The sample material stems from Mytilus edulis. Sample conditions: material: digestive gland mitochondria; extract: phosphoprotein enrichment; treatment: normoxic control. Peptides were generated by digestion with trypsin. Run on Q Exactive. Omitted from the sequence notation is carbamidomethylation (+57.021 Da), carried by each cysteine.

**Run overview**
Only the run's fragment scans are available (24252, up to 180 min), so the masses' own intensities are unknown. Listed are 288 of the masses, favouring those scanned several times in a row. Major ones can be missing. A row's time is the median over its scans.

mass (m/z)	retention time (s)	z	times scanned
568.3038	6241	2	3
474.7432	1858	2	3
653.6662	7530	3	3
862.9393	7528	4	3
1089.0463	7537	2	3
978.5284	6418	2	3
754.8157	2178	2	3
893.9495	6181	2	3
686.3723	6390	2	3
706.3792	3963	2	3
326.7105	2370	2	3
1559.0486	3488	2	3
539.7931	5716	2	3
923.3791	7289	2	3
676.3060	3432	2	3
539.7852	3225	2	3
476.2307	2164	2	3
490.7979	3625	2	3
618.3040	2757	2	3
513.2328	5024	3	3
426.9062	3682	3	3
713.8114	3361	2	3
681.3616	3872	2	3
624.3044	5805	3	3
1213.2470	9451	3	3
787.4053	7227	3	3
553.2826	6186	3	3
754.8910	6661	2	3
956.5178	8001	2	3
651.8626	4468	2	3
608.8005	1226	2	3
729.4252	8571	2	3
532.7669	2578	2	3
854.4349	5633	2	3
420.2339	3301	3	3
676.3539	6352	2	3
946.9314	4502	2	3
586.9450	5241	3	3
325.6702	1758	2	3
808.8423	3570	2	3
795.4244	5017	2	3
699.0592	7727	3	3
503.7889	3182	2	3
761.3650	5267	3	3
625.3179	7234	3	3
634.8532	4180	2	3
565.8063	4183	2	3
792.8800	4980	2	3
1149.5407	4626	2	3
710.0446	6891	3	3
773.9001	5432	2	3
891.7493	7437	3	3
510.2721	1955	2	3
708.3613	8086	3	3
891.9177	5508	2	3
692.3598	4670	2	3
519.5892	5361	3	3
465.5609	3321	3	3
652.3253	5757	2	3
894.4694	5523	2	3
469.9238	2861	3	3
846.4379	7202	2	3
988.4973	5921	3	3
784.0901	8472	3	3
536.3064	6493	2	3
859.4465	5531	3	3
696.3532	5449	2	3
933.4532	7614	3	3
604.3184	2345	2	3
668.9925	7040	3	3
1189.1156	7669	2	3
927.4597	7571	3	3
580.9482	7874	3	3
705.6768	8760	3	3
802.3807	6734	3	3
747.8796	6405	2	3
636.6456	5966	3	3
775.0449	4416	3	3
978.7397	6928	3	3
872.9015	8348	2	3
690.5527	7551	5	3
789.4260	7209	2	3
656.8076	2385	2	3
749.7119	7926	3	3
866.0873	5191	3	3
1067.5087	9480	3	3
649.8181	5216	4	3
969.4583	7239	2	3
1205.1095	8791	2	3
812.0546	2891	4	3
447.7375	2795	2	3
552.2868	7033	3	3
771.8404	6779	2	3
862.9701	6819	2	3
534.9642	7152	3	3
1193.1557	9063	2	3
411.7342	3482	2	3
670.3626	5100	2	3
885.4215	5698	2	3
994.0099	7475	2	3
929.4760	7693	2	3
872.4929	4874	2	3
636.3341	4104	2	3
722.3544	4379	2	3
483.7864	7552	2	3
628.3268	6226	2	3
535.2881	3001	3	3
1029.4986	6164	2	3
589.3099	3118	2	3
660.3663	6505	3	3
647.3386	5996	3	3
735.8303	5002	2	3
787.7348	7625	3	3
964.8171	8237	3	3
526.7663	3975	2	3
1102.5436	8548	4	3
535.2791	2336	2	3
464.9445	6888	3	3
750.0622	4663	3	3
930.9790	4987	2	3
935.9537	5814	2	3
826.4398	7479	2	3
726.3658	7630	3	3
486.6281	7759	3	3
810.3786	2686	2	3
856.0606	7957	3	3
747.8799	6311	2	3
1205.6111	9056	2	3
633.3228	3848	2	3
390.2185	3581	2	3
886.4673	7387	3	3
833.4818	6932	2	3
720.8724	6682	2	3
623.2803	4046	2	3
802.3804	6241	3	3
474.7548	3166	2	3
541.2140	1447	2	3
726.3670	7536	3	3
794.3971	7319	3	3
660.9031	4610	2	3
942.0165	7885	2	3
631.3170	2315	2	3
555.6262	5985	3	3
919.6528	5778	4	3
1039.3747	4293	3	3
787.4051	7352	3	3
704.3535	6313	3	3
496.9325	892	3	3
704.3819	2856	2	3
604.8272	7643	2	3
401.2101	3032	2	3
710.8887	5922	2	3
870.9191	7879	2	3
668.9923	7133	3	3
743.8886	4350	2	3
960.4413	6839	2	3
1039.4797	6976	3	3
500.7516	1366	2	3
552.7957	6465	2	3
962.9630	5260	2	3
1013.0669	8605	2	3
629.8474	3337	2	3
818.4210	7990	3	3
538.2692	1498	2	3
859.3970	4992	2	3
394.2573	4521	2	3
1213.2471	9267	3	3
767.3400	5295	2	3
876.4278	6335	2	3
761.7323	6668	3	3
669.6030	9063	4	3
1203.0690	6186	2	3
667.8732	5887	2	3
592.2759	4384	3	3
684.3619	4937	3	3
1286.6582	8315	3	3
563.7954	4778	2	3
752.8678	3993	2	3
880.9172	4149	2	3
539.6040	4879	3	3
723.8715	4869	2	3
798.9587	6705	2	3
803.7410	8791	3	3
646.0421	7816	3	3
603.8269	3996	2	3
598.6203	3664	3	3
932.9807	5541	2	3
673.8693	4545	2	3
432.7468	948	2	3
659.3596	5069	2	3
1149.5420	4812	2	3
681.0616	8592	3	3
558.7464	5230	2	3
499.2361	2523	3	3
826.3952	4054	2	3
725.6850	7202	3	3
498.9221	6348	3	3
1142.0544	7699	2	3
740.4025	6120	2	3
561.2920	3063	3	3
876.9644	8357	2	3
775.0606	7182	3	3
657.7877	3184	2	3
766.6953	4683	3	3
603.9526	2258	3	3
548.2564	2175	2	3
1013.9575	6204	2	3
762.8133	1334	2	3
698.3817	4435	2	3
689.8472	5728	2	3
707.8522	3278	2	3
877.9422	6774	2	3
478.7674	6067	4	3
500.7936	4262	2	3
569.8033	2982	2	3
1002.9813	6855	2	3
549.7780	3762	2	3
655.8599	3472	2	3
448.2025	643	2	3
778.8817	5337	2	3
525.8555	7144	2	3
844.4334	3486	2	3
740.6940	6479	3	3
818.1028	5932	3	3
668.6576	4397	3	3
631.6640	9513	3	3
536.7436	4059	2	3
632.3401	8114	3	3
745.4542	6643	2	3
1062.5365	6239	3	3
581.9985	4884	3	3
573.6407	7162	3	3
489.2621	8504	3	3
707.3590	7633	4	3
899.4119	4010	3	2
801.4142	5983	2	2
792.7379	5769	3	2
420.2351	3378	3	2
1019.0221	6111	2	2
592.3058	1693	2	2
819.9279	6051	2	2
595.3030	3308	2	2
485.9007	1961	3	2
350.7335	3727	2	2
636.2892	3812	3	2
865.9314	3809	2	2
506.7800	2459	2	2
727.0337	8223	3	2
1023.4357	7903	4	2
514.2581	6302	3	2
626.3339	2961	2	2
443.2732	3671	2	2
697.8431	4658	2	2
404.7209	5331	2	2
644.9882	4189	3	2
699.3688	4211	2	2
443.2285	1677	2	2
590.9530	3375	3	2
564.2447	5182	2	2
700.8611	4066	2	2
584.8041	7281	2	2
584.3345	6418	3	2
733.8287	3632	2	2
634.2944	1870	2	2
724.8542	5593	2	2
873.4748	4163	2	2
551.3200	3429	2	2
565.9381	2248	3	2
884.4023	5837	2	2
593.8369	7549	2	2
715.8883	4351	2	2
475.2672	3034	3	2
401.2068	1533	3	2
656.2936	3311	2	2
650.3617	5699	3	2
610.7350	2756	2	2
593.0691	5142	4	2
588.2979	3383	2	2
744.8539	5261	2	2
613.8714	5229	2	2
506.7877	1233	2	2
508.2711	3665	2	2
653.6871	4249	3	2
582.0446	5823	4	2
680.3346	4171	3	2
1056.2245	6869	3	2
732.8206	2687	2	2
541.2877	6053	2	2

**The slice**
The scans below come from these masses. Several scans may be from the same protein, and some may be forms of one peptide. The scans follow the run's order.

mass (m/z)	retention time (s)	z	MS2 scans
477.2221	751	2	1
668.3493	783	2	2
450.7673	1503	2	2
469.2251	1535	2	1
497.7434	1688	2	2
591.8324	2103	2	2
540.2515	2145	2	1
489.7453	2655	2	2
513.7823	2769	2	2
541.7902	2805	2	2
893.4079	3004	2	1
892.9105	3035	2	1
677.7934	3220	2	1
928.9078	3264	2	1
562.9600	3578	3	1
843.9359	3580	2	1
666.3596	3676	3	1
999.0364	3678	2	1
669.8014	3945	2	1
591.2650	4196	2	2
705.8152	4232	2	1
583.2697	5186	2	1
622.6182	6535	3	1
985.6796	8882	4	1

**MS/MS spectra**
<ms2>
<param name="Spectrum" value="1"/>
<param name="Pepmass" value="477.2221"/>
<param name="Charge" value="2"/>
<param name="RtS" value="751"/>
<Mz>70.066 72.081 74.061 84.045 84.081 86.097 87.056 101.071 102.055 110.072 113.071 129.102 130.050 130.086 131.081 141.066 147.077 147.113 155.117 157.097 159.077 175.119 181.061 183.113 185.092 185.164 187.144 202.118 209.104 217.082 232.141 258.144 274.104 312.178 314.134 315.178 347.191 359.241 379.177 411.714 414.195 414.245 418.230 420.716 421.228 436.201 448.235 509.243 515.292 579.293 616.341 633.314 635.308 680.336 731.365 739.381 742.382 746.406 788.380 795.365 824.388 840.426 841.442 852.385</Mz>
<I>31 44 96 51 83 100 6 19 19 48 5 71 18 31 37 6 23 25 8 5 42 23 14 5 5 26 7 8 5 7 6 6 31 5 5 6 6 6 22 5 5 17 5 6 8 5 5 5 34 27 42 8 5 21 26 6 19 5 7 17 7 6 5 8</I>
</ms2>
What each peak is: y1 175.119 | y2 232.141 | y3 379.177 | y5 579.293 | y6 680.336 | y7 795.365 | y8 852.385 | b2 159.077 | b3 274.104 | y3-CH4SO 315.178 | y4-CH4SO 414.245 | y5-CH4SO 515.292 | y6-CH4SO 616.341 | y7-CH4SO 731.365 | b2-H2O 141.066 | a1 74.061 | a2 131.081 | Imm-V 72.081
Hits: {"TGDTTVM(+15.99)GR": "very strong, 99%"}

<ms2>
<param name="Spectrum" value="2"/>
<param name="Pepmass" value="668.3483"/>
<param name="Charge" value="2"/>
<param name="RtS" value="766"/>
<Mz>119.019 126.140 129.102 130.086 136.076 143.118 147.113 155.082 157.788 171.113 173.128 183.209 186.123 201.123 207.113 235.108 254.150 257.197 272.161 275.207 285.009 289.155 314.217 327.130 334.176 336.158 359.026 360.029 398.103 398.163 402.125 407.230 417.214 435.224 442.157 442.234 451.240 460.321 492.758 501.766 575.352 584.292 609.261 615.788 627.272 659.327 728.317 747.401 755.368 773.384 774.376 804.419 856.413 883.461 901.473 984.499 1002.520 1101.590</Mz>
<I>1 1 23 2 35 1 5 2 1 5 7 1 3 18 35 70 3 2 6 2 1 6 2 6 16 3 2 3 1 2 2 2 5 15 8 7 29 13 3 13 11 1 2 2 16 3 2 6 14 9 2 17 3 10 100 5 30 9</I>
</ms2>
What each peak is: y1 147.113 | y2 275.207 | y4 460.321 | y5 575.352 | y7 747.401 | y8 804.419 | y9 901.473 | y9²⁺ 451.240 | y10 1002.520 | y10²⁺ 501.766 | y11 1101.590 | b2 235.108 | b3 334.176 | b4 435.224 | y1-H2O 129.102 | y1-NH3 130.086 | y2-H2O 257.197 | y9-H2O 883.461 | y9-H2O²⁺ 442.234 | y10-H2O²⁺ 492.758 | b4-H2O 417.214 | a2 207.113 | a4 407.230 | int(AV-CO) 143.118 | int(PG) 155.082 | int(AV) 171.113 | int(VT-CO) 173.128 | int(GK) 186.123 | int(VT) 201.123 | int(AVT-H2O) 254.150 | int(AVT) 272.161 | int(GKK) 314.217 | int(PGGD) 327.130 | int(PGGDD) 442.157 | Imm-Y 136.076
Hits: {"YAVTPGGDDGKKK": "very strong, 99%"}

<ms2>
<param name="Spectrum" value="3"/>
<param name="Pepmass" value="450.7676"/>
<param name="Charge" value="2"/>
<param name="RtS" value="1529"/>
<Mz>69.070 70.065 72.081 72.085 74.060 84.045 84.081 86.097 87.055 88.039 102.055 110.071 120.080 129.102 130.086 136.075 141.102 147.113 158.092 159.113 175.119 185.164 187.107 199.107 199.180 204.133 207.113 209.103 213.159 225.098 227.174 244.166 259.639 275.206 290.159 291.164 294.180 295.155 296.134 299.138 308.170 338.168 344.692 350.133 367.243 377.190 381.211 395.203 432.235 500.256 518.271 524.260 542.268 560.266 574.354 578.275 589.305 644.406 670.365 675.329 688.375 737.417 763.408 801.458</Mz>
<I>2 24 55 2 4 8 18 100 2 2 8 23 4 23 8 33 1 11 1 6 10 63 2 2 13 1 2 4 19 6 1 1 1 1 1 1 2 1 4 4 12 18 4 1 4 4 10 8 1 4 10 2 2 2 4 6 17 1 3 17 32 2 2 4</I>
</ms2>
What each peak is: y1 147.113 | y2 294.180 | y3 381.211 | y4 518.271 | y4²⁺ 259.639 | y5 589.305 | y5²⁺ 295.155 | y6 688.375 | y6²⁺ 344.692 | y7 801.458 | b2 213.159 | y1-H2O 129.102 | y1-NH3 130.086 | y4-H2O 500.256 | y6-H2O 670.365 | a2 185.164 | int(AH) 209.103 | int(HS) 225.098 | int(AHS) 296.134 | int(VAH) 308.170 | int(VAHS) 395.203 | Imm-V 72.081 | Imm-K-NH3 84.081 | Imm-L/I 86.097 | Imm-H 110.071 | Imm-F 120.080
Hits: {"VIVAHSFK": "very strong, 99%"}

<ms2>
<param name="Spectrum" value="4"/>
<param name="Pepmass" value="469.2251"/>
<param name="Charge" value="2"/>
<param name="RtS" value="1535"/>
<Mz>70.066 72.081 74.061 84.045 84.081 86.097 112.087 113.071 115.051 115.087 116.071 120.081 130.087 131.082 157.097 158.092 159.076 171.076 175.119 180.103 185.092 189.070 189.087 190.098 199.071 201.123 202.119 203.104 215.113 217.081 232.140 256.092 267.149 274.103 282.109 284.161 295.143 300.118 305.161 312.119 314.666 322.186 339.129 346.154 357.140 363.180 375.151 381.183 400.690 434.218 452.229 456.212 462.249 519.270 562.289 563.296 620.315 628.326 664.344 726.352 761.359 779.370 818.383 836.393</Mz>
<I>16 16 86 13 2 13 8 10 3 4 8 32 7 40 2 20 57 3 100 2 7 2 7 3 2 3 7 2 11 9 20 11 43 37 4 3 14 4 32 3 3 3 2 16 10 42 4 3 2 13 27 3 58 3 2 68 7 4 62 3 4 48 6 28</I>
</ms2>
Relative to scan 1, this peptide measures about 15.99 Da lighter. The peaks in common include that scan's b2, b3, y1 and y2. Shifted by that mass: that scan's y3 to 363.180, y5 to 563.296, y6 to 664.344, y7 to 779.370, y8 to 836.393.
What each peak is: y1 175.119 | y2 232.140 | y3 363.180 | y4 462.249 | y5 563.296 | y6 664.344 | y7 779.370 | y8 836.393 | b2 159.076 | b3 274.103 | b4 375.151 | y1-NH3 158.092 | y2-NH3 215.113 | y3-NH3 346.154 | y7-H2O 761.359 | y7-H2O²⁺ 381.183 | y8-H2O 818.383 | b3-H2O 256.092 | b4-H2O 357.140 | a1 74.061 | a2 131.082 | int(TT-H2O) 185.092 | int(MG) 189.070 | int(DT-CO) 189.087 | int(DT-H2O) 199.071 | int(TV) 201.123 | int(TT) 203.104 | int(DT) 217.081 | Imm-V 72.081 | Imm-R-NH3 112.087
Hits: {"TGDTTVMGR": "very strong, 99%"}

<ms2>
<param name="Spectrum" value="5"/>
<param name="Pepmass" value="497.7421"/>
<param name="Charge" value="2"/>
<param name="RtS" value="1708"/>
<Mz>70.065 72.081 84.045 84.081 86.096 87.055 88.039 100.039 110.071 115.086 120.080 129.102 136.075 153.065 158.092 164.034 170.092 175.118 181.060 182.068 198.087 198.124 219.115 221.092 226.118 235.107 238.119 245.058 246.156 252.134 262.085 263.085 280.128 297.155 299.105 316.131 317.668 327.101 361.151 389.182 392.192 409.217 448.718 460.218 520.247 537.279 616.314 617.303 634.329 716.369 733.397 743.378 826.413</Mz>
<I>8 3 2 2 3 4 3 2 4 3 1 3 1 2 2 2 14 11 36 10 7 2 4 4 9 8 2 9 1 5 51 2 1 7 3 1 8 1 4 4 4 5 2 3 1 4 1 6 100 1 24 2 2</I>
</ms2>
What each peak is: y1 175.118 | y2 246.156 | y3 409.217 | y4 537.279 | y5 634.329 | y5²⁺ 317.668 | y6 733.397 | b2 262.085 | b3 361.151 | y1-NH3 158.092 | y3-NH3 392.192 | y4-NH3 520.247 | y5-NH3 617.303 | y6-NH3 716.369 | b2-CH4SO 198.087 | b2-NH3 245.058 | b3-CH4SO 297.155 | a1 87.055 | int(PQ-CO) 198.124 | int(PQ) 226.118 | int(YA) 235.107 | int(PQY) 389.182 | int(PQYA) 460.218 | Imm-P 70.065 | Imm-V 72.081 | Imm-Q-NH3 84.045 | Imm-Y 136.075
Hits: {"NM(+15.99)VPQYAR": "very strong, 99%"}

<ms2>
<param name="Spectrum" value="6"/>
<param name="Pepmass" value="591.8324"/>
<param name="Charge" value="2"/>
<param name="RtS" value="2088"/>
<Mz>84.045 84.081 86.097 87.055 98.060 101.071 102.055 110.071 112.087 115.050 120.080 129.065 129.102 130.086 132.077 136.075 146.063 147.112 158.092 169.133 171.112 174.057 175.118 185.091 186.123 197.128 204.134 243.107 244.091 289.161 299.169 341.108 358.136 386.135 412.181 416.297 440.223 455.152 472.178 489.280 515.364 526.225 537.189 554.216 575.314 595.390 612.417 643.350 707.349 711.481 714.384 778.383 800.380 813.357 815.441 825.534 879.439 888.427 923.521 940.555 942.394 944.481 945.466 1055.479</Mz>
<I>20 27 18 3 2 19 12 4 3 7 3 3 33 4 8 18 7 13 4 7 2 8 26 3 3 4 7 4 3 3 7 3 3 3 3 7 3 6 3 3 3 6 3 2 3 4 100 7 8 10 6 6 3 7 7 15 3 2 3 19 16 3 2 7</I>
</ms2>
What each peak is: y1 175.118 | y3 416.297 | y4 515.364 | y5 612.417 | y6 711.481 | y7 825.534 | y8 940.555 | b2 115.050 | b3 243.107 | b4 358.136 | b5 472.178 | y1-NH3 158.092 | y5-NH3 595.390 | y8-NH3 923.521 | b4-NH3 341.108 | b5-NH3 455.152 | b6-NH3 554.216 | a2 87.055 | int(VP-CO) 169.133 | int(VP) 197.128 | int(QD) 244.091 | Imm-Q-NH3 84.045 | Imm-K-NH3 84.081 | Imm-L/I 86.097 | Imm-Q 101.071 | Imm-R-NH3 112.087
Hits: {"GGQDNVPVLKR": "very strong, 99%"}

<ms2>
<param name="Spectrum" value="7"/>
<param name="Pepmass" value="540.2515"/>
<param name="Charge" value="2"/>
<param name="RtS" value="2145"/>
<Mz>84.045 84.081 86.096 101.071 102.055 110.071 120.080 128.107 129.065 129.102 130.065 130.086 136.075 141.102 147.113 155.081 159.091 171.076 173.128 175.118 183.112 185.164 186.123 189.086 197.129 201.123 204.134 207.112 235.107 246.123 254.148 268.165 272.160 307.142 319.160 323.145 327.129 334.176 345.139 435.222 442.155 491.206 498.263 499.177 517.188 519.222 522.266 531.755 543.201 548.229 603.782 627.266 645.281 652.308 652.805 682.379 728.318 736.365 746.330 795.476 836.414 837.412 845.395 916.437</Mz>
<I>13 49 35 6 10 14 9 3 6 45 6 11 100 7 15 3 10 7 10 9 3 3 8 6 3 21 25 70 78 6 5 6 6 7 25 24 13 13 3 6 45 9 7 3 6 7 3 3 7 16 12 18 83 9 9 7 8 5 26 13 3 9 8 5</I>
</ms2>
Compared with scan 2, this peptide measures about 256.19 Da lighter. Shared peaks include scan 2's b2, b3, b4 and y1. Shifted by that mass: that scan's y4 to 204.134 (y2 here), y5 to 319.160 (y3 here), y7 to 491.206 (y5 here), y8 to 548.229 (y6 here), y9 to 645.281 (y7 here).
What each peak is: y1 147.113 | y2 204.134 | y3 319.160 | y5 491.206 | y6 548.229 | y7 645.281 | y7²⁺ 323.145 | y8 746.330 | y9 845.395 | y10 916.437 | b2 235.107 | b3 334.176 | b4 435.222 | y1-H2O 129.102 | y1-NH3 130.086 | y2-H2O 186.123 | y7-H2O 627.266 | y8-H2O 728.318 | a2 207.112 | int(PG) 155.081 | int(VT-CO) 173.128 | int(VT-H2O) 183.112 | int(VT) 201.123 | int(AVT-H2O) 254.148 | int(AVT) 272.160 | int(PGGD) 327.129 | int(PGGDD) 442.155 | int(PGGDDG) 499.177 | Imm-K-NH3 84.081 | Imm-Y 136.075
Hits: {"YAVTPGGDDGK": "very strong, 99%"}

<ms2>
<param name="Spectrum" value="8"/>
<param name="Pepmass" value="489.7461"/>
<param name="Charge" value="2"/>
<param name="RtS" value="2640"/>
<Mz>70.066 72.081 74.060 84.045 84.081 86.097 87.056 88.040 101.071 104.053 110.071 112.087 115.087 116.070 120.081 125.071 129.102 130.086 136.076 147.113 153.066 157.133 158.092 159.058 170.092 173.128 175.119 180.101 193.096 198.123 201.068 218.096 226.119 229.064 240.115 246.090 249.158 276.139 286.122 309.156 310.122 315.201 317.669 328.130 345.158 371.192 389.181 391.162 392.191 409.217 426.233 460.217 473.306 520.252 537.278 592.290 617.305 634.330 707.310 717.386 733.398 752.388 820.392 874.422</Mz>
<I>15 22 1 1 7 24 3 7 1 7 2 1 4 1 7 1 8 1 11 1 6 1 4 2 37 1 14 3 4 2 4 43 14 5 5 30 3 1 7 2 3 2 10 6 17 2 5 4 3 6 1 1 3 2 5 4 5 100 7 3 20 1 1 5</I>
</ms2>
Relative to scan 5, this peptide measures about 15.99 Da lighter. The peaks in common include scan 5's y1, y3, y4, y5, y5²⁺ and y6. Moved by the same mass: that scan's b2 to 246.090, b3 to 345.158.
What each peak is: y1 175.119 | y3 409.217 | y4 537.278 | y5 634.330 | y5²⁺ 317.669 | y6 733.398 | b2 246.090 | b3 345.158 | y1-NH3 158.092 | y3-NH3 392.191 | y4-NH3 520.252 | y5-NH3 617.305 | y5-NH3²⁺ 309.156 | b2-NH3 229.064 | b3-NH3 328.130 | a1 87.056 | a2 218.096 | int(PQ-CO) 198.123 | int(PQ) 226.119 | int(PQY) 389.181 | int(PQYA) 460.217 | Imm-P 70.066 | Imm-V 72.081 | Imm-Q-NH3 84.045 | Imm-Q 101.071 | Imm-M 104.053 | Imm-R-NH3 112.087 | Imm-Y 136.076
Hits: {"NMVPQYAR": "very strong, 99%"}

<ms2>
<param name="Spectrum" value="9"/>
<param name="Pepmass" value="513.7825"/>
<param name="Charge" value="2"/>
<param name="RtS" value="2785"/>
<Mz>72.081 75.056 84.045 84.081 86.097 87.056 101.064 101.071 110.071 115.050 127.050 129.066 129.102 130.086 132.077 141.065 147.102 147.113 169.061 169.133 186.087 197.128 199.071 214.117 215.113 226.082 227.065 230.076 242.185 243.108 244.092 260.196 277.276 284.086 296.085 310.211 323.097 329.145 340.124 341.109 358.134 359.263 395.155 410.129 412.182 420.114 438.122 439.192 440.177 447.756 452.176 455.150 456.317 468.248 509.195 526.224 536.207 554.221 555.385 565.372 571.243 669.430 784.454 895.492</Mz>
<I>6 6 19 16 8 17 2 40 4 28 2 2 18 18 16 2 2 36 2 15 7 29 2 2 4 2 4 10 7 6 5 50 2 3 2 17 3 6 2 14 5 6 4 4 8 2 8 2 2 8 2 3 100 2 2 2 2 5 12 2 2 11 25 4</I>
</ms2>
Against scan 6, this peptide measures about 156.10 Da lighter. Recurring here: scan 6's b2, b3 and b4. Shifted by that mass: that scan's y3 to 260.196 (y2 here), y4 to 359.263 (y3 here), y5 to 456.317 (y4 here), y6 to 555.385 (y5 here), y7 to 669.430 (y6 here).
What each peak is: y1 147.113 | y2 260.196 | y3 359.263 | y4 456.317 | y5 555.385 | y6 669.430 | y7 784.454 | b2 115.050 | b3 243.108 | b4 358.134 | b6 571.243 | y1-H2O 129.102 | y1-NH3 130.086 | y2-H2O 242.185 | y8-NH3 895.492 | y8-H2O²⁺ 447.756 | b3-NH3 226.082 | b4-H2O 340.124 | b4-NH3 341.109 | b5-NH3 455.150 | b6-NH3 554.221 | a2 87.056 | a3 215.113 | int(VP-CO) 169.133 | int(GQ) 186.087 | int(VP) 197.128 | int(NV) 214.117 | int(DN) 230.076 | int(QD) 244.092 | int(PVL) 310.211 | int(DNV) 329.145 | Imm-V 72.081 | Imm-Q-NH3 84.045 | Imm-K-NH3 84.081 | Imm-L/I 86.097 | Imm-Q 101.071
Hits: {"GGQDNVPVLK": "very strong, 99%"}

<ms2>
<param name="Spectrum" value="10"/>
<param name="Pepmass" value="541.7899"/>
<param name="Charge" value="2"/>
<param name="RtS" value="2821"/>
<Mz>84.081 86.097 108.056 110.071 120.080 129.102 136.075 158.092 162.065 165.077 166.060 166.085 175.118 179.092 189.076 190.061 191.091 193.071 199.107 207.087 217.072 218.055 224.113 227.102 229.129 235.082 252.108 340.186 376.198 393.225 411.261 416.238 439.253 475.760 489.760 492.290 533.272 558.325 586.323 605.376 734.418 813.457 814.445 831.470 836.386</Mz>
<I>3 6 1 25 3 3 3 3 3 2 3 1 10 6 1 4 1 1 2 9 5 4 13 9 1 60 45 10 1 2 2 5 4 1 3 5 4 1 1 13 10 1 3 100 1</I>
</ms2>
What each peak is: y1 175.118 | y3 393.225 | y4 492.290 | y5 605.376 | y6 734.418 | y7 831.470 | y7²⁺ 416.238 | b2 252.108 | y1-NH3 158.092 | y2-NH3 229.129 | y3-NH3 376.198 | y7-H2O 813.457 | y7-NH3 814.445 | y8-H2O²⁺ 475.760 | b2-NH3 235.082 | a2 224.113 | precursor-NH3²⁺ 533.272 | int(PE-CO) 199.107 | int(PE) 227.102 | int(PEI) 340.186 | int(PEIV) 439.253 | int(PEIVF) 586.323 | Imm-L/I 86.097 | Imm-H 110.071 | Imm-F 120.080
Hits: {"NHPEIVFAR": "very strong, 99%"}

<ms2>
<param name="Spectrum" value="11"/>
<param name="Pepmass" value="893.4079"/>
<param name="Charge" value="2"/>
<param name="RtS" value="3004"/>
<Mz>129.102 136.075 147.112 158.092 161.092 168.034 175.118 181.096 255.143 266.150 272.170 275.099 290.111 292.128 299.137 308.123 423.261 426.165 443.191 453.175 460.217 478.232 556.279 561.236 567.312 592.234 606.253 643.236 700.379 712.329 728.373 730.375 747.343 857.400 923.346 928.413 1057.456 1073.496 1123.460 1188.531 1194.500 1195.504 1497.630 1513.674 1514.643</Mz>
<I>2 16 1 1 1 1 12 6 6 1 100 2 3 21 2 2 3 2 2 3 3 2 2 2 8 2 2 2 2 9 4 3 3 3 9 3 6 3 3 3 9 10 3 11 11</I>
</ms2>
What each peak is: y1 175.118 | y2 272.170 | y6 712.329 | y8 928.413 | y9 1057.456 | y10 1194.500 | y13²⁺ 747.343 | b2 292.128 | b4 478.232 | b6 728.373 | b7 857.400 | b9 1073.496 | b13 1513.674 | y1-NH3 158.092 | y2-NH3 255.143 | b2-NH3 275.099 | b4-H2O 460.217 | a6 700.379 | Imm-Y 136.075 | y10 M+1 1195.504
Hits: {"YQVSIHETDNPNDPR via the M+1 peak": "strong, 90%"}

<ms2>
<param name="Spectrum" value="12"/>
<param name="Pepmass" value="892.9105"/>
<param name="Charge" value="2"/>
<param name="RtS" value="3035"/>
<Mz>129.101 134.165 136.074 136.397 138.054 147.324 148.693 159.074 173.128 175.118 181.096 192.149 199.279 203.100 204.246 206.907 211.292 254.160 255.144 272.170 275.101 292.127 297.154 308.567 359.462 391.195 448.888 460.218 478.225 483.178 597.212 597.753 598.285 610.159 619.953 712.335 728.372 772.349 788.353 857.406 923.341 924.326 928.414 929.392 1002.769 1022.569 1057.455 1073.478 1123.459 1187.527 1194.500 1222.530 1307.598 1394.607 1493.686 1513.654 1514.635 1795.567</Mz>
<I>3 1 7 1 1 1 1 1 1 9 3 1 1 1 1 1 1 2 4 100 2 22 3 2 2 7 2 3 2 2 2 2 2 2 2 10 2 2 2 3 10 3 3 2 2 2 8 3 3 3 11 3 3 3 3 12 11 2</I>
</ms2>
What each peak is: y1 175.118 | y2 272.170 | y5 598.285 | y6 712.335 | y8 928.414 | y9 1057.455 | y10 1194.500 | y10²⁺ 597.753 | y11 1307.598 | y12 1394.607 | y13 1493.686 | b2 292.127 | b3 391.195 | b4 478.225 | b6 728.372 | b7 857.406 | b9 1073.478 | b10 1187.527 | b13 1513.654 | y2-H2O 254.160 | y2-NH3 255.144 | b2-NH3 275.101 | b4-H2O 460.218 | int(HETD) 483.178 | Imm-Y 136.074
Hits: {"YQVSIHETDNPNDPR": "very strong, 99%"}

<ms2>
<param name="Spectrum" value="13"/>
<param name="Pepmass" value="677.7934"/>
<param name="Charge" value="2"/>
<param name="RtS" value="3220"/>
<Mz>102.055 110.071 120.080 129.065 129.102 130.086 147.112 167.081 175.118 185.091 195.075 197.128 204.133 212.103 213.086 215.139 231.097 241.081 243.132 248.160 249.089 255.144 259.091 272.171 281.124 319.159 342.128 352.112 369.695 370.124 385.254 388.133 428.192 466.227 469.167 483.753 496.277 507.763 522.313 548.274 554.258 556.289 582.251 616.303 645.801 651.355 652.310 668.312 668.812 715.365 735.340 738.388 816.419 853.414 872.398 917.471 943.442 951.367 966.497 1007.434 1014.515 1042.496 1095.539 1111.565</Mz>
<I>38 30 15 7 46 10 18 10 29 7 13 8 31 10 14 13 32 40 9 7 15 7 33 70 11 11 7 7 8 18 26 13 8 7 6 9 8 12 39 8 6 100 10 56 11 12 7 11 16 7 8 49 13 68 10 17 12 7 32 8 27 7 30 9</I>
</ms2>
What each peak is: y1 147.112 | y2 204.133 | y3 319.159 | y4 466.227 | y5 652.310 | y8 1007.434 | b2 249.089 | y1-H2O 129.102 | y1-NH3 130.086 | y6-CH4SO 735.340 | y7-CH4SO 872.398 | y8-CH4SO 943.442 | b2-CH4SO 185.091 | precursor-CH4SO²⁺ 645.801 | Imm-H 110.071 | Imm-F 120.080
Hits: {"M(+15.99)TVAHM(+15.99)WFDGK": "strong, 90%"}
Likely co-fragmented peptide: EEELDSEHLPR/2 at m/z 677.32, with y1 175.118 | b2 259.091 | y2 272.171 | y3 385.254 | b3 388.133 | y4 522.313 | y5 651.355 | y6 738.388 | y7 853.414 | y8 966.497 | y9 1095.539

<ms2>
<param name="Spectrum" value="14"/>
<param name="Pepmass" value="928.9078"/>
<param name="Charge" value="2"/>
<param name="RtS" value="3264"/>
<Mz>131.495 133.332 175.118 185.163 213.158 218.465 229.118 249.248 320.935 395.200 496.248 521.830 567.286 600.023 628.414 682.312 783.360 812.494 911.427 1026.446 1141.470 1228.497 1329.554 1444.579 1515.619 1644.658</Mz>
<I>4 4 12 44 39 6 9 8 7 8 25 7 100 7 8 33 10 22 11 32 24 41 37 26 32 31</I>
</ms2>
What each peak is: y1 175.118 | y3 395.200 | y4 496.248 | y5 567.286 | y6 682.312 | y7 783.360 | y8 911.427 | y9 1026.446 | y10 1141.470 | y11 1228.497 | y12 1329.554 | y13 1444.579 | y14 1515.619 | y15 1644.658 | b2 213.158 | a2 185.163 | int(VE) 229.118
Hits: {"IVEADTSDDQTN(+0.98)ATYGR": "very strong, 99%"}

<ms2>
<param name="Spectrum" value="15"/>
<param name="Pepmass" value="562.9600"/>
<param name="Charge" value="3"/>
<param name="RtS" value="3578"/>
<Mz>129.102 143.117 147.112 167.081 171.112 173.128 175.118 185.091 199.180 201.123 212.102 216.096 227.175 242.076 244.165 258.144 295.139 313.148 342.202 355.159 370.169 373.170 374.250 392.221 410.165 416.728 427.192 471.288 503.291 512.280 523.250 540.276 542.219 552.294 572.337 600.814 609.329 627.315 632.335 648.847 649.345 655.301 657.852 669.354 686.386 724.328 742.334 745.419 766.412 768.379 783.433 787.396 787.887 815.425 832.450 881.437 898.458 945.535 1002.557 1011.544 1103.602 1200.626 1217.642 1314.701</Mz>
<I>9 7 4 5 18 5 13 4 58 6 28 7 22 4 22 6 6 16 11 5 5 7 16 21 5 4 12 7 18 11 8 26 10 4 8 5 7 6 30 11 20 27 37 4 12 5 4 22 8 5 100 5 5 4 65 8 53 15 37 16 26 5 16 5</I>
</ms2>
What each peak is: no ion series assigned
Hits: not identified

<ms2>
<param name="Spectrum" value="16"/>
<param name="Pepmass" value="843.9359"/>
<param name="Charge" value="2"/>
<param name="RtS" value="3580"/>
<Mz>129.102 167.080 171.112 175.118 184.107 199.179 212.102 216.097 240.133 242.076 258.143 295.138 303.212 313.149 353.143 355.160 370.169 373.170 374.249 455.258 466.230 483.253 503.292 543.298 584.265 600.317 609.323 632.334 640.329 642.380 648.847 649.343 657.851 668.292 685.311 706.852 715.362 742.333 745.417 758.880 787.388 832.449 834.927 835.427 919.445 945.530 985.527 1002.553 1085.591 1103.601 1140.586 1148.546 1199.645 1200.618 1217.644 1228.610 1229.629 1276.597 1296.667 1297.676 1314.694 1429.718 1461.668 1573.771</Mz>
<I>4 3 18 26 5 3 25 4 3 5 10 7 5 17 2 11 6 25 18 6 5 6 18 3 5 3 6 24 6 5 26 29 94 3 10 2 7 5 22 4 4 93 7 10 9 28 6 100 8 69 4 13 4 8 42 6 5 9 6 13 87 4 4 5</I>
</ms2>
What each peak is: no ion series assigned
Hits: unassigned

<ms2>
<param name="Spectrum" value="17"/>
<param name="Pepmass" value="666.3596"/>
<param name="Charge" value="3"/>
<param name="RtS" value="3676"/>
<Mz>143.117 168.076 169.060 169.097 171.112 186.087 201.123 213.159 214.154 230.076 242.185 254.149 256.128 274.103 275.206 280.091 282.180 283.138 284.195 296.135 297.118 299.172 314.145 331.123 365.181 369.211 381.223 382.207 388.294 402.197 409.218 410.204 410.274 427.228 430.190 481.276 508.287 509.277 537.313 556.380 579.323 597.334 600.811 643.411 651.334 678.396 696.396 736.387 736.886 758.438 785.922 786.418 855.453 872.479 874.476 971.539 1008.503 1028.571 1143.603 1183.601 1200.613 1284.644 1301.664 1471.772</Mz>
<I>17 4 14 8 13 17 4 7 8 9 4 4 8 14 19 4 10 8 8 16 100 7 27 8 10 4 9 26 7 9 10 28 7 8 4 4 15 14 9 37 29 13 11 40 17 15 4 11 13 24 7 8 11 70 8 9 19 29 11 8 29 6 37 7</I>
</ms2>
What each peak is: y2 275.206 | y3 388.294 | y5 556.380 | y6 643.411 | y7 758.438 | y8 872.479 | y9 971.539 | y10 1028.571 | y11 1143.603 | y12 1200.613 | y12²⁺ 600.811 | y13 1301.664 | y13²⁺ 651.334 | y15 1471.772 | y15²⁺ 736.387 | y16²⁺ 785.922 | b2 186.087 | b3 314.145 | b4 427.228 | b6 597.334 | b7 696.396 | y8-NH3 855.453 | y12-NH3 1183.601 | y13-NH3 1284.644 | b2-H2O 168.076 | b2-NH3 169.060 | b3-H2O 296.135 | b3-NH3 297.118 | b4-H2O 409.218 | b4-NH3 410.204 | b5-H2O 508.287 | b6-H2O 579.323 | b7-H2O 678.396 | b11-H2O 1008.503 | int(VA-CO) 143.117 | int(PA) 169.097 | int(VA) 171.112 | int(VT) 201.123 | int(IV) 213.159 | int(ND) 230.076 | int(LK) 242.185 | int(SPA) 256.128 | int(TGD) 274.103 | int(PAL) 282.180 | int(IVA) 284.195 | int(GQI) 299.172 | int(TGDG) 331.123 | int(SPAL) 369.211 | int(PALK) 410.274 | y15²⁺ M+1 736.886 | y16²⁺ M+1 786.418
Hits: {"QGQIVAVTGDGVNDSPALKK": "very strong, 99%"}

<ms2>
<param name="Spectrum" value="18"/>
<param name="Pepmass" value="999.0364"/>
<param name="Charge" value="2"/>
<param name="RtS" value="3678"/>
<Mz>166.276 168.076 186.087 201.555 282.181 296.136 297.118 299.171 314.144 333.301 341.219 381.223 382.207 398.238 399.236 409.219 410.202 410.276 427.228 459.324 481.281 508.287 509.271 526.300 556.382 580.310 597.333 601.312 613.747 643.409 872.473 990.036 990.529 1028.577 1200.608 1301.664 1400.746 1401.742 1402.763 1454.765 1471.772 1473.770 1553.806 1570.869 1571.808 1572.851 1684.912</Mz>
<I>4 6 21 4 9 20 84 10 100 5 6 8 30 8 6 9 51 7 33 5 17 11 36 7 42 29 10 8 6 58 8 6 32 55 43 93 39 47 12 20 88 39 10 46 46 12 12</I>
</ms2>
The same neutral mass as scan 17, at another charge and at about the same time. Recurring here: that scan's b6, y5, y6, y8, y10, y12, y13 and y15.
What each peak is: y4 459.324 | y5 556.382 | y6 643.409 | y8 872.473 | y10 1028.577 | y12 1200.608 | y13 1301.664 | y14 1400.746 | y15 1471.772 | y16 1570.869 | b2 186.087 | b3 314.144 | b4 427.228 | b5 526.300 | b6 597.333 | y15-NH3 1454.765 | y16-NH3 1553.806 | b2-H2O 168.076 | b3-H2O 296.136 | b3-NH3 297.118 | b4-H2O 409.219 | b4-NH3 410.202 | b5-H2O 508.287 | b5-NH3 509.271 | b6-NH3 580.310 | a4 399.236 | precursor-H2O²⁺ 990.036 | precursor-NH3²⁺ 990.529 | int(PAL) 282.181 | int(GQI) 299.171 | int(QIV) 341.219 | int(GQIV) 398.238 | int(PALK) 410.276 | y14 M+1 1401.742
Hits: {"QGQIVAVTGDGVNDSPALKK": "very strong, 99%"}

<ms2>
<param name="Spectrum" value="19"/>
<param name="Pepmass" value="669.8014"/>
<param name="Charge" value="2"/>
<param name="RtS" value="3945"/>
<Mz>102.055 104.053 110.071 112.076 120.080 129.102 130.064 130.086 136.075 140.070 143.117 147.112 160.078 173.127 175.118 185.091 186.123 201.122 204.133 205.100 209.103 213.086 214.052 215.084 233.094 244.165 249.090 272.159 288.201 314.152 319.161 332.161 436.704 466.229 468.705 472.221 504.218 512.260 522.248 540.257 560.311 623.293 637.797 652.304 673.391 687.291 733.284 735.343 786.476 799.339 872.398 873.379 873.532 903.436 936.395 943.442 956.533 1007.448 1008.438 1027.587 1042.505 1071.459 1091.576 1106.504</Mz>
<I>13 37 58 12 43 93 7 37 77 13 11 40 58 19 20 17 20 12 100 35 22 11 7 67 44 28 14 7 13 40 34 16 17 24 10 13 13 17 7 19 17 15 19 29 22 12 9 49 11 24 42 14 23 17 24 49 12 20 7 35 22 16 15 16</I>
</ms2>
Relative to scan 13, the neutral mass is about 15.98 Da lighter. The peaks in common include that scan's y1, y2, y3, y4, y5 and y8.
What each peak is: y1 147.112 | y2 204.133 | y3 319.161 | y4 466.229 | y5 652.304 | y6 799.339 | y7 936.395 | y7²⁺ 468.705 | y8 1007.448 | y8²⁺ 504.218 | y9 1106.504 | b2 233.094 | b3 332.161 | b5 540.257 | b6 687.291 | b7 873.379 | y1-H2O 129.102 | y1-NH3 130.086 | y2-H2O 186.123 | y6-CH4SO 735.343 | y7-CH4SO 872.398 | y7-CH4SO²⁺ 436.704 | y8-CH4SO 943.442 | y8-CH4SO²⁺ 472.221 | y9-CH4SO 1042.505 | b2-H2O 215.084 | b3-H2O 314.152 | b5-H2O 522.248 | b6-CH4SO 623.293 | b9-CH4SO 1071.459 | a2 205.100 | a5 512.260 | precursor-CH4SO²⁺ 637.797 | int(TV-CO) 173.127 | int(TV) 201.122 | int(AH) 209.103 | int(TVA) 272.159 | Imm-M 104.053 | Imm-H 110.071 | Imm-F 120.080
Hits: {"MTVAHM(+15.99)WFDGK": "very strong, 99%"}

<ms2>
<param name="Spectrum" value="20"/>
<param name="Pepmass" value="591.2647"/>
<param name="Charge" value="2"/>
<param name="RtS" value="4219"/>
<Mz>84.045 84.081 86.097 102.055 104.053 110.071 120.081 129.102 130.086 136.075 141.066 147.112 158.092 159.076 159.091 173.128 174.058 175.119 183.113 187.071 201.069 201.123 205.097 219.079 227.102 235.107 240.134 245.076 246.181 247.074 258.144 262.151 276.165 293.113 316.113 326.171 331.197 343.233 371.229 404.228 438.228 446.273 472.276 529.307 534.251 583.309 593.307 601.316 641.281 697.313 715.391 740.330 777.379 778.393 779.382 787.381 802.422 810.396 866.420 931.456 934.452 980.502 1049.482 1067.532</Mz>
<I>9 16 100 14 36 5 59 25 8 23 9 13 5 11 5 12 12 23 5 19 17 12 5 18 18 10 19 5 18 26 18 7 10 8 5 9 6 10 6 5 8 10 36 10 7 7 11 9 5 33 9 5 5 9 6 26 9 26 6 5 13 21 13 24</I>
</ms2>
What each peak is: y1 175.119 | y2 262.151 | y4 446.273 | y5 593.307 | y6 779.382 | y7 866.420 | b2 187.071 | b3 316.113 | y1-NH3 158.092 | y5-CH4SO 529.307 | y6-CH4SO 715.391 | y7-CH4SO 802.422 | y8-CH4SO 931.456 | a2 159.076 | Imm-E-H2O 84.045 | Imm-L/I 86.097 | Imm-E 102.055 | Imm-M 104.053 | Imm-W 159.091
Hits: {"ADESWM(+15.99)ALSR": "strong, 95%"}
Likely co-fragmented peptide: MDFGEEPEVK/2 at m/z 590.76, with y1 147.112 | y2 246.181 | b2 247.074 | y4 472.276 | y5 601.316 | y7 787.381 | y8 934.452 | y9 1049.482

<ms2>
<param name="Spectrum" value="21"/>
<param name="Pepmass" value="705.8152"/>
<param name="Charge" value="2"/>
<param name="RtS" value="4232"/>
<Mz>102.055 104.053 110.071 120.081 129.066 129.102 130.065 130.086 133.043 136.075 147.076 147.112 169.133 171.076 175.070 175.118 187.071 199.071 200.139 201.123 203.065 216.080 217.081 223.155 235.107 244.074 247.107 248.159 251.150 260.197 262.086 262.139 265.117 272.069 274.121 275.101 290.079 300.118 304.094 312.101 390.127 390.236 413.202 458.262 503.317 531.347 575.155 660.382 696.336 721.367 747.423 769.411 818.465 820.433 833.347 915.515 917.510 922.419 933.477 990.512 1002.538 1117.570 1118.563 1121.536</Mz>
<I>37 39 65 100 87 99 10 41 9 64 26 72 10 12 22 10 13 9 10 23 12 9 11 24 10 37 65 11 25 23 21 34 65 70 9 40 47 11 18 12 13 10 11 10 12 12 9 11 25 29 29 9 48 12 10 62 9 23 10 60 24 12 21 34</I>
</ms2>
What each peak is: y1 147.112 | y2 260.197 | y5 531.347 | y6 660.382 | y7 747.423 | y8 818.465 | y9 933.477 | y10 990.512 | y11 1121.536 | b2 290.079 | y1-H2O 129.102 | y1-NH3 130.086 | b2-H2O 272.069 | b5-H2O 575.155 | a1 102.055 | a2 262.086 | int(MGD) 304.094 | Imm-M 104.053 | Imm-C(cam) 133.043
Hits: {"ECMGDASESALLK": "very strong, 99%"}

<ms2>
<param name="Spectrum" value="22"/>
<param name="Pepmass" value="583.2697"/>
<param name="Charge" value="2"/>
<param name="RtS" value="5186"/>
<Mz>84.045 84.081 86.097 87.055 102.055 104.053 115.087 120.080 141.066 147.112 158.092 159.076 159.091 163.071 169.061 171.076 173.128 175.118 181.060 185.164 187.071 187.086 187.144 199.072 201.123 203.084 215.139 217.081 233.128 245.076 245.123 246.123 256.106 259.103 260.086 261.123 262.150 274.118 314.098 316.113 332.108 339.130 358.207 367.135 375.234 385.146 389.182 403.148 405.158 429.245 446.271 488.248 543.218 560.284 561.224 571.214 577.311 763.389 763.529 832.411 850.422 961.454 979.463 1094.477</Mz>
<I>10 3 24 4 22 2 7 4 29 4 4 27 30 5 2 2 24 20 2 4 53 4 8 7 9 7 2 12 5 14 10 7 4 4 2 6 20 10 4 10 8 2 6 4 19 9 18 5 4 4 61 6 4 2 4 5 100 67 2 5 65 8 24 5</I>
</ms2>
Compared with scan 20, the neutral mass is about 15.99 Da lighter. Recurring here: that scan's b2, b3, y1, y2 and y4. Moved by the same mass: scan 20's y5 to 577.311, y6 to 763.389, y7 to 850.422.
What each peak is: y1 175.118 | y2 262.150 | y3 375.234 | y4 446.271 | y5 577.311 | y6 763.389 | y7 850.422 | y8 979.463 | b2 187.071 | b3 316.113 | b4 403.148 | y1-NH3 158.092 | y2-NH3 245.123 | y3-NH3 358.207 | y4-NH3 429.245 | y5-NH3 560.284 | y7-H2O 832.411 | y8-H2O 961.454 | b2-H2O 169.061 | b5-H2O 571.214 | a2 159.076 | int(LS-CO) 173.128 | int(ES-H2O) 199.072 | int(LS) 201.123 | int(MA) 203.084 | int(ES) 217.081 | int(DE) 245.076 | int(SW-CO) 246.123 | int(SW-H2O) 256.106 | int(SW) 274.118 | int(DES-H2O) 314.098 | int(DES) 332.108 | int(SWM) 405.158 | Imm-E-H2O 84.045 | Imm-L/I 86.097 | Imm-E 102.055 | Imm-M 104.053 | Imm-W 159.091
Hits: {"ADESWMALSR": "very strong, 99%"}

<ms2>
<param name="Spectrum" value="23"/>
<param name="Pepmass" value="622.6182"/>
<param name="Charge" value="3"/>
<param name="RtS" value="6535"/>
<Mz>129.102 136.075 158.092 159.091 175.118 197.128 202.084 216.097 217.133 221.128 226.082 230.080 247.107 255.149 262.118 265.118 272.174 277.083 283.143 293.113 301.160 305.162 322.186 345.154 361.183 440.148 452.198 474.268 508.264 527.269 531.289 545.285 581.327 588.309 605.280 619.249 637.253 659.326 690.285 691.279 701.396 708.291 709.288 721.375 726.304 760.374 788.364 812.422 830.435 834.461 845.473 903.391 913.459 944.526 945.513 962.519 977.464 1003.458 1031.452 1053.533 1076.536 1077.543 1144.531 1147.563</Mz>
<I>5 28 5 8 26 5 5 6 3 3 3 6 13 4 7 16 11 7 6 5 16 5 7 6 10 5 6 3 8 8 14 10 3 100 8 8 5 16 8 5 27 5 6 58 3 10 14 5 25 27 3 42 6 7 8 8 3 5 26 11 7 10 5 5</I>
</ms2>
What each peak is: y1 175.118 | y3 361.183 | y4 474.268 | y5 531.289 | y6 588.309 | y7 701.396 | y8 830.435 | y9 977.464 | b2 293.113 | b6 726.304 | y1-NH3 158.092 | y8-H2O 812.422 | y10-CH4SO 1076.536 | b6-H2O 708.291 | b6-NH3 709.288 | a2 265.118 | int(YM(+15.99)E) 440.148 | Imm-Y 136.075
Hits: {"EYFNTAYM(+15.99)ELGGLGER": "very strong, 99%"}
Likely co-fragmented peptide: SGRPFNEDQIVNWFR/3 at m/z 622.31, with b3 301.160 | y2 322.186 | y3 508.264 | b5 545.285 | b6 659.326 | y5 721.375 | b7 788.364 | y6 834.461 | b8 903.391 | y7 962.519 | b9 1031.452 | y8 1077.543 | b10 1144.531

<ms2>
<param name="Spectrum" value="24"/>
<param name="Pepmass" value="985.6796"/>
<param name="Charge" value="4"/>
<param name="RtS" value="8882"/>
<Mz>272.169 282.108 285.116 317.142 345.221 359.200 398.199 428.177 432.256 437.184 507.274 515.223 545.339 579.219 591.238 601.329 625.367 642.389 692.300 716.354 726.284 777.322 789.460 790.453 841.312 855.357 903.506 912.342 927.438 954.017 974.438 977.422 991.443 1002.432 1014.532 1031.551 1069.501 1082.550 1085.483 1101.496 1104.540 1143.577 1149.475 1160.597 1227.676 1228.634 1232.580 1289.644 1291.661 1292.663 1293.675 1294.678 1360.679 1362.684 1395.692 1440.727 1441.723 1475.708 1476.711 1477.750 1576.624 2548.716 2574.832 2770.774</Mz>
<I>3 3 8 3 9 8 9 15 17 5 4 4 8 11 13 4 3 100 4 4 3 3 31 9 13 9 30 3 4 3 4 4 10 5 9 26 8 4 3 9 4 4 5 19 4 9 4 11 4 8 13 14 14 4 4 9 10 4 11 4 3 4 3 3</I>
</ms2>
What each peak is: y3 345.221 | y4 432.256 | y5 545.339 | y6 642.389 | y7 789.460 | y8 903.506 | y9 1031.551 | y10 1160.597 | y11 1289.644 | y12 1360.679 | y13 1475.708 | b6 692.300 | b7 855.357 | b8 1002.432 | b9 1149.475 | b13 1576.624 | y6-NH3 625.367 | y9-NH3 1014.532 | y9-H2O²⁺ 507.274 | y10-NH3 1143.577 | a8 974.438 | int(PSDQ) 428.177 | int(PM(+15.99)GYN) 579.219 | int(PSDQY) 591.238 | int(PM(+15.99)GYNF) 726.284
Hits: {"VLGFCDYFM(+15.99)PSDQYPM(+15.99)GYNFDAEEQNFPLSGLR": "very strong, 99%"}

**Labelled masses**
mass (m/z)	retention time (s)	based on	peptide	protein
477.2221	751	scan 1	TGDTTVM(+15.99)GR	Sodium/potassium-transporting ATPase subunit alpha (A0A8S3QQF6)
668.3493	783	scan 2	YAVTPGGDDGKKK	Sodium/potassium-transporting ATPase subunit alpha (A0A8S3QQF6)
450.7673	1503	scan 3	VIVAHSFK	Sodium/potassium-transporting ATPase subunit alpha (A0A8S3QQF6)
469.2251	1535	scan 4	TGDTTVMGR	Sodium/potassium-transporting ATPase subunit alpha (A0A8S3QQF6)
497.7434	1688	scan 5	NM(+15.99)VPQYAR	Sodium/potassium-transporting ATPase subunit alpha (A0A8S3QQF6)
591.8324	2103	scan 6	GGQDNVPVLKR	Sodium/potassium-transporting ATPase subunit alpha (A0A8S3QQF6)
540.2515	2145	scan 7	YAVTPGGDDGK	Sodium/potassium-transporting ATPase subunit alpha (A0A8S3QQF6)
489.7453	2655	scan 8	NMVPQYAR	Sodium/potassium-transporting ATPase subunit alpha (A0A8S3QQF6)
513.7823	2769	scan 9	GGQDNVPVLK	Sodium/potassium-transporting ATPase subunit alpha (A0A8S3QQF6)
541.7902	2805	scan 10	NHPEIVFAR	Sodium/potassium-transporting ATPase subunit alpha (A0A8S3QQF6)
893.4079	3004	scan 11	YQVSIHETDNPNDPR via the M+1 peak	Sodium/potassium-transporting ATPase subunit alpha (A0A8S3QQF6)
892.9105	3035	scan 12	YQVSIHETDNPNDPR	Sodium/potassium-transporting ATPase subunit alpha (A0A8S3QQF6)
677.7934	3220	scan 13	M(+15.99)TVAHM(+15.99)WFDGK	Sodium/potassium-transporting ATPase subunit alpha (A0A8S3QQF6)
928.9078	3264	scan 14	IVEADTSDDQTN(+0.98)ATYGR	Sodium/potassium-transporting ATPase subunit alpha (A0A8S3QQF6)
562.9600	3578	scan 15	unknown	-
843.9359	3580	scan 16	unknown	-
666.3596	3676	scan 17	QGQIVAVTGDGVNDSPALKK	Sodium/potassium-transporting ATPase subunit alpha (A0A8S3QQF6)
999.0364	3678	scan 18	QGQIVAVTGDGVNDSPALKK	Sodium/potassium-transporting ATPase subunit alpha (A0A8S3QQF6)
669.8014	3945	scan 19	MTVAHM(+15.99)WFDGK	Sodium/potassium-transporting ATPase subunit alpha (A0A8S3QQF6)
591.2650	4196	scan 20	ADESWM(+15.99)ALSR	Sodium/potassium-transporting ATPase subunit alpha (A0A8S3QQF6)
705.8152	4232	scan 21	ECMGDASESALLK	Sodium/potassium-transporting ATPase subunit alpha (A0A8S3QQF6)
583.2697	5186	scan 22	ADESWMALSR	Sodium/potassium-transporting ATPase subunit alpha (A0A8S3QQF6)
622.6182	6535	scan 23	EYFNTAYM(+15.99)ELGGLGER	Sodium/potassium-transporting ATPase subunit alpha (A0A8S3QQF6)
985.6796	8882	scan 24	VLGFCDYFM(+15.99)PSDQYPM(+15.99)GYNFDAEEQNFPLSGLR	Sodium/potassium-transporting ATPase subunit alpha (A0A8S3QQF6)

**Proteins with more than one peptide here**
- Scans 1, 2, 3, 4, 5, 6, 7, 8, 9, 10, 11, 12, 13, 14, 17, 18, 19, 20, 21, 22, 23 and 24: 16 peptides of Sodium/potassium-transporting ATPase subunit alpha (MEDL_12632, A0A8S3QQF6). These scans cover residues 20-32, 173-180, 215-222, 271-279, 396-433, 445-468, 498-512, 546-594, 694-702 and 718-737 of its 1033 residues.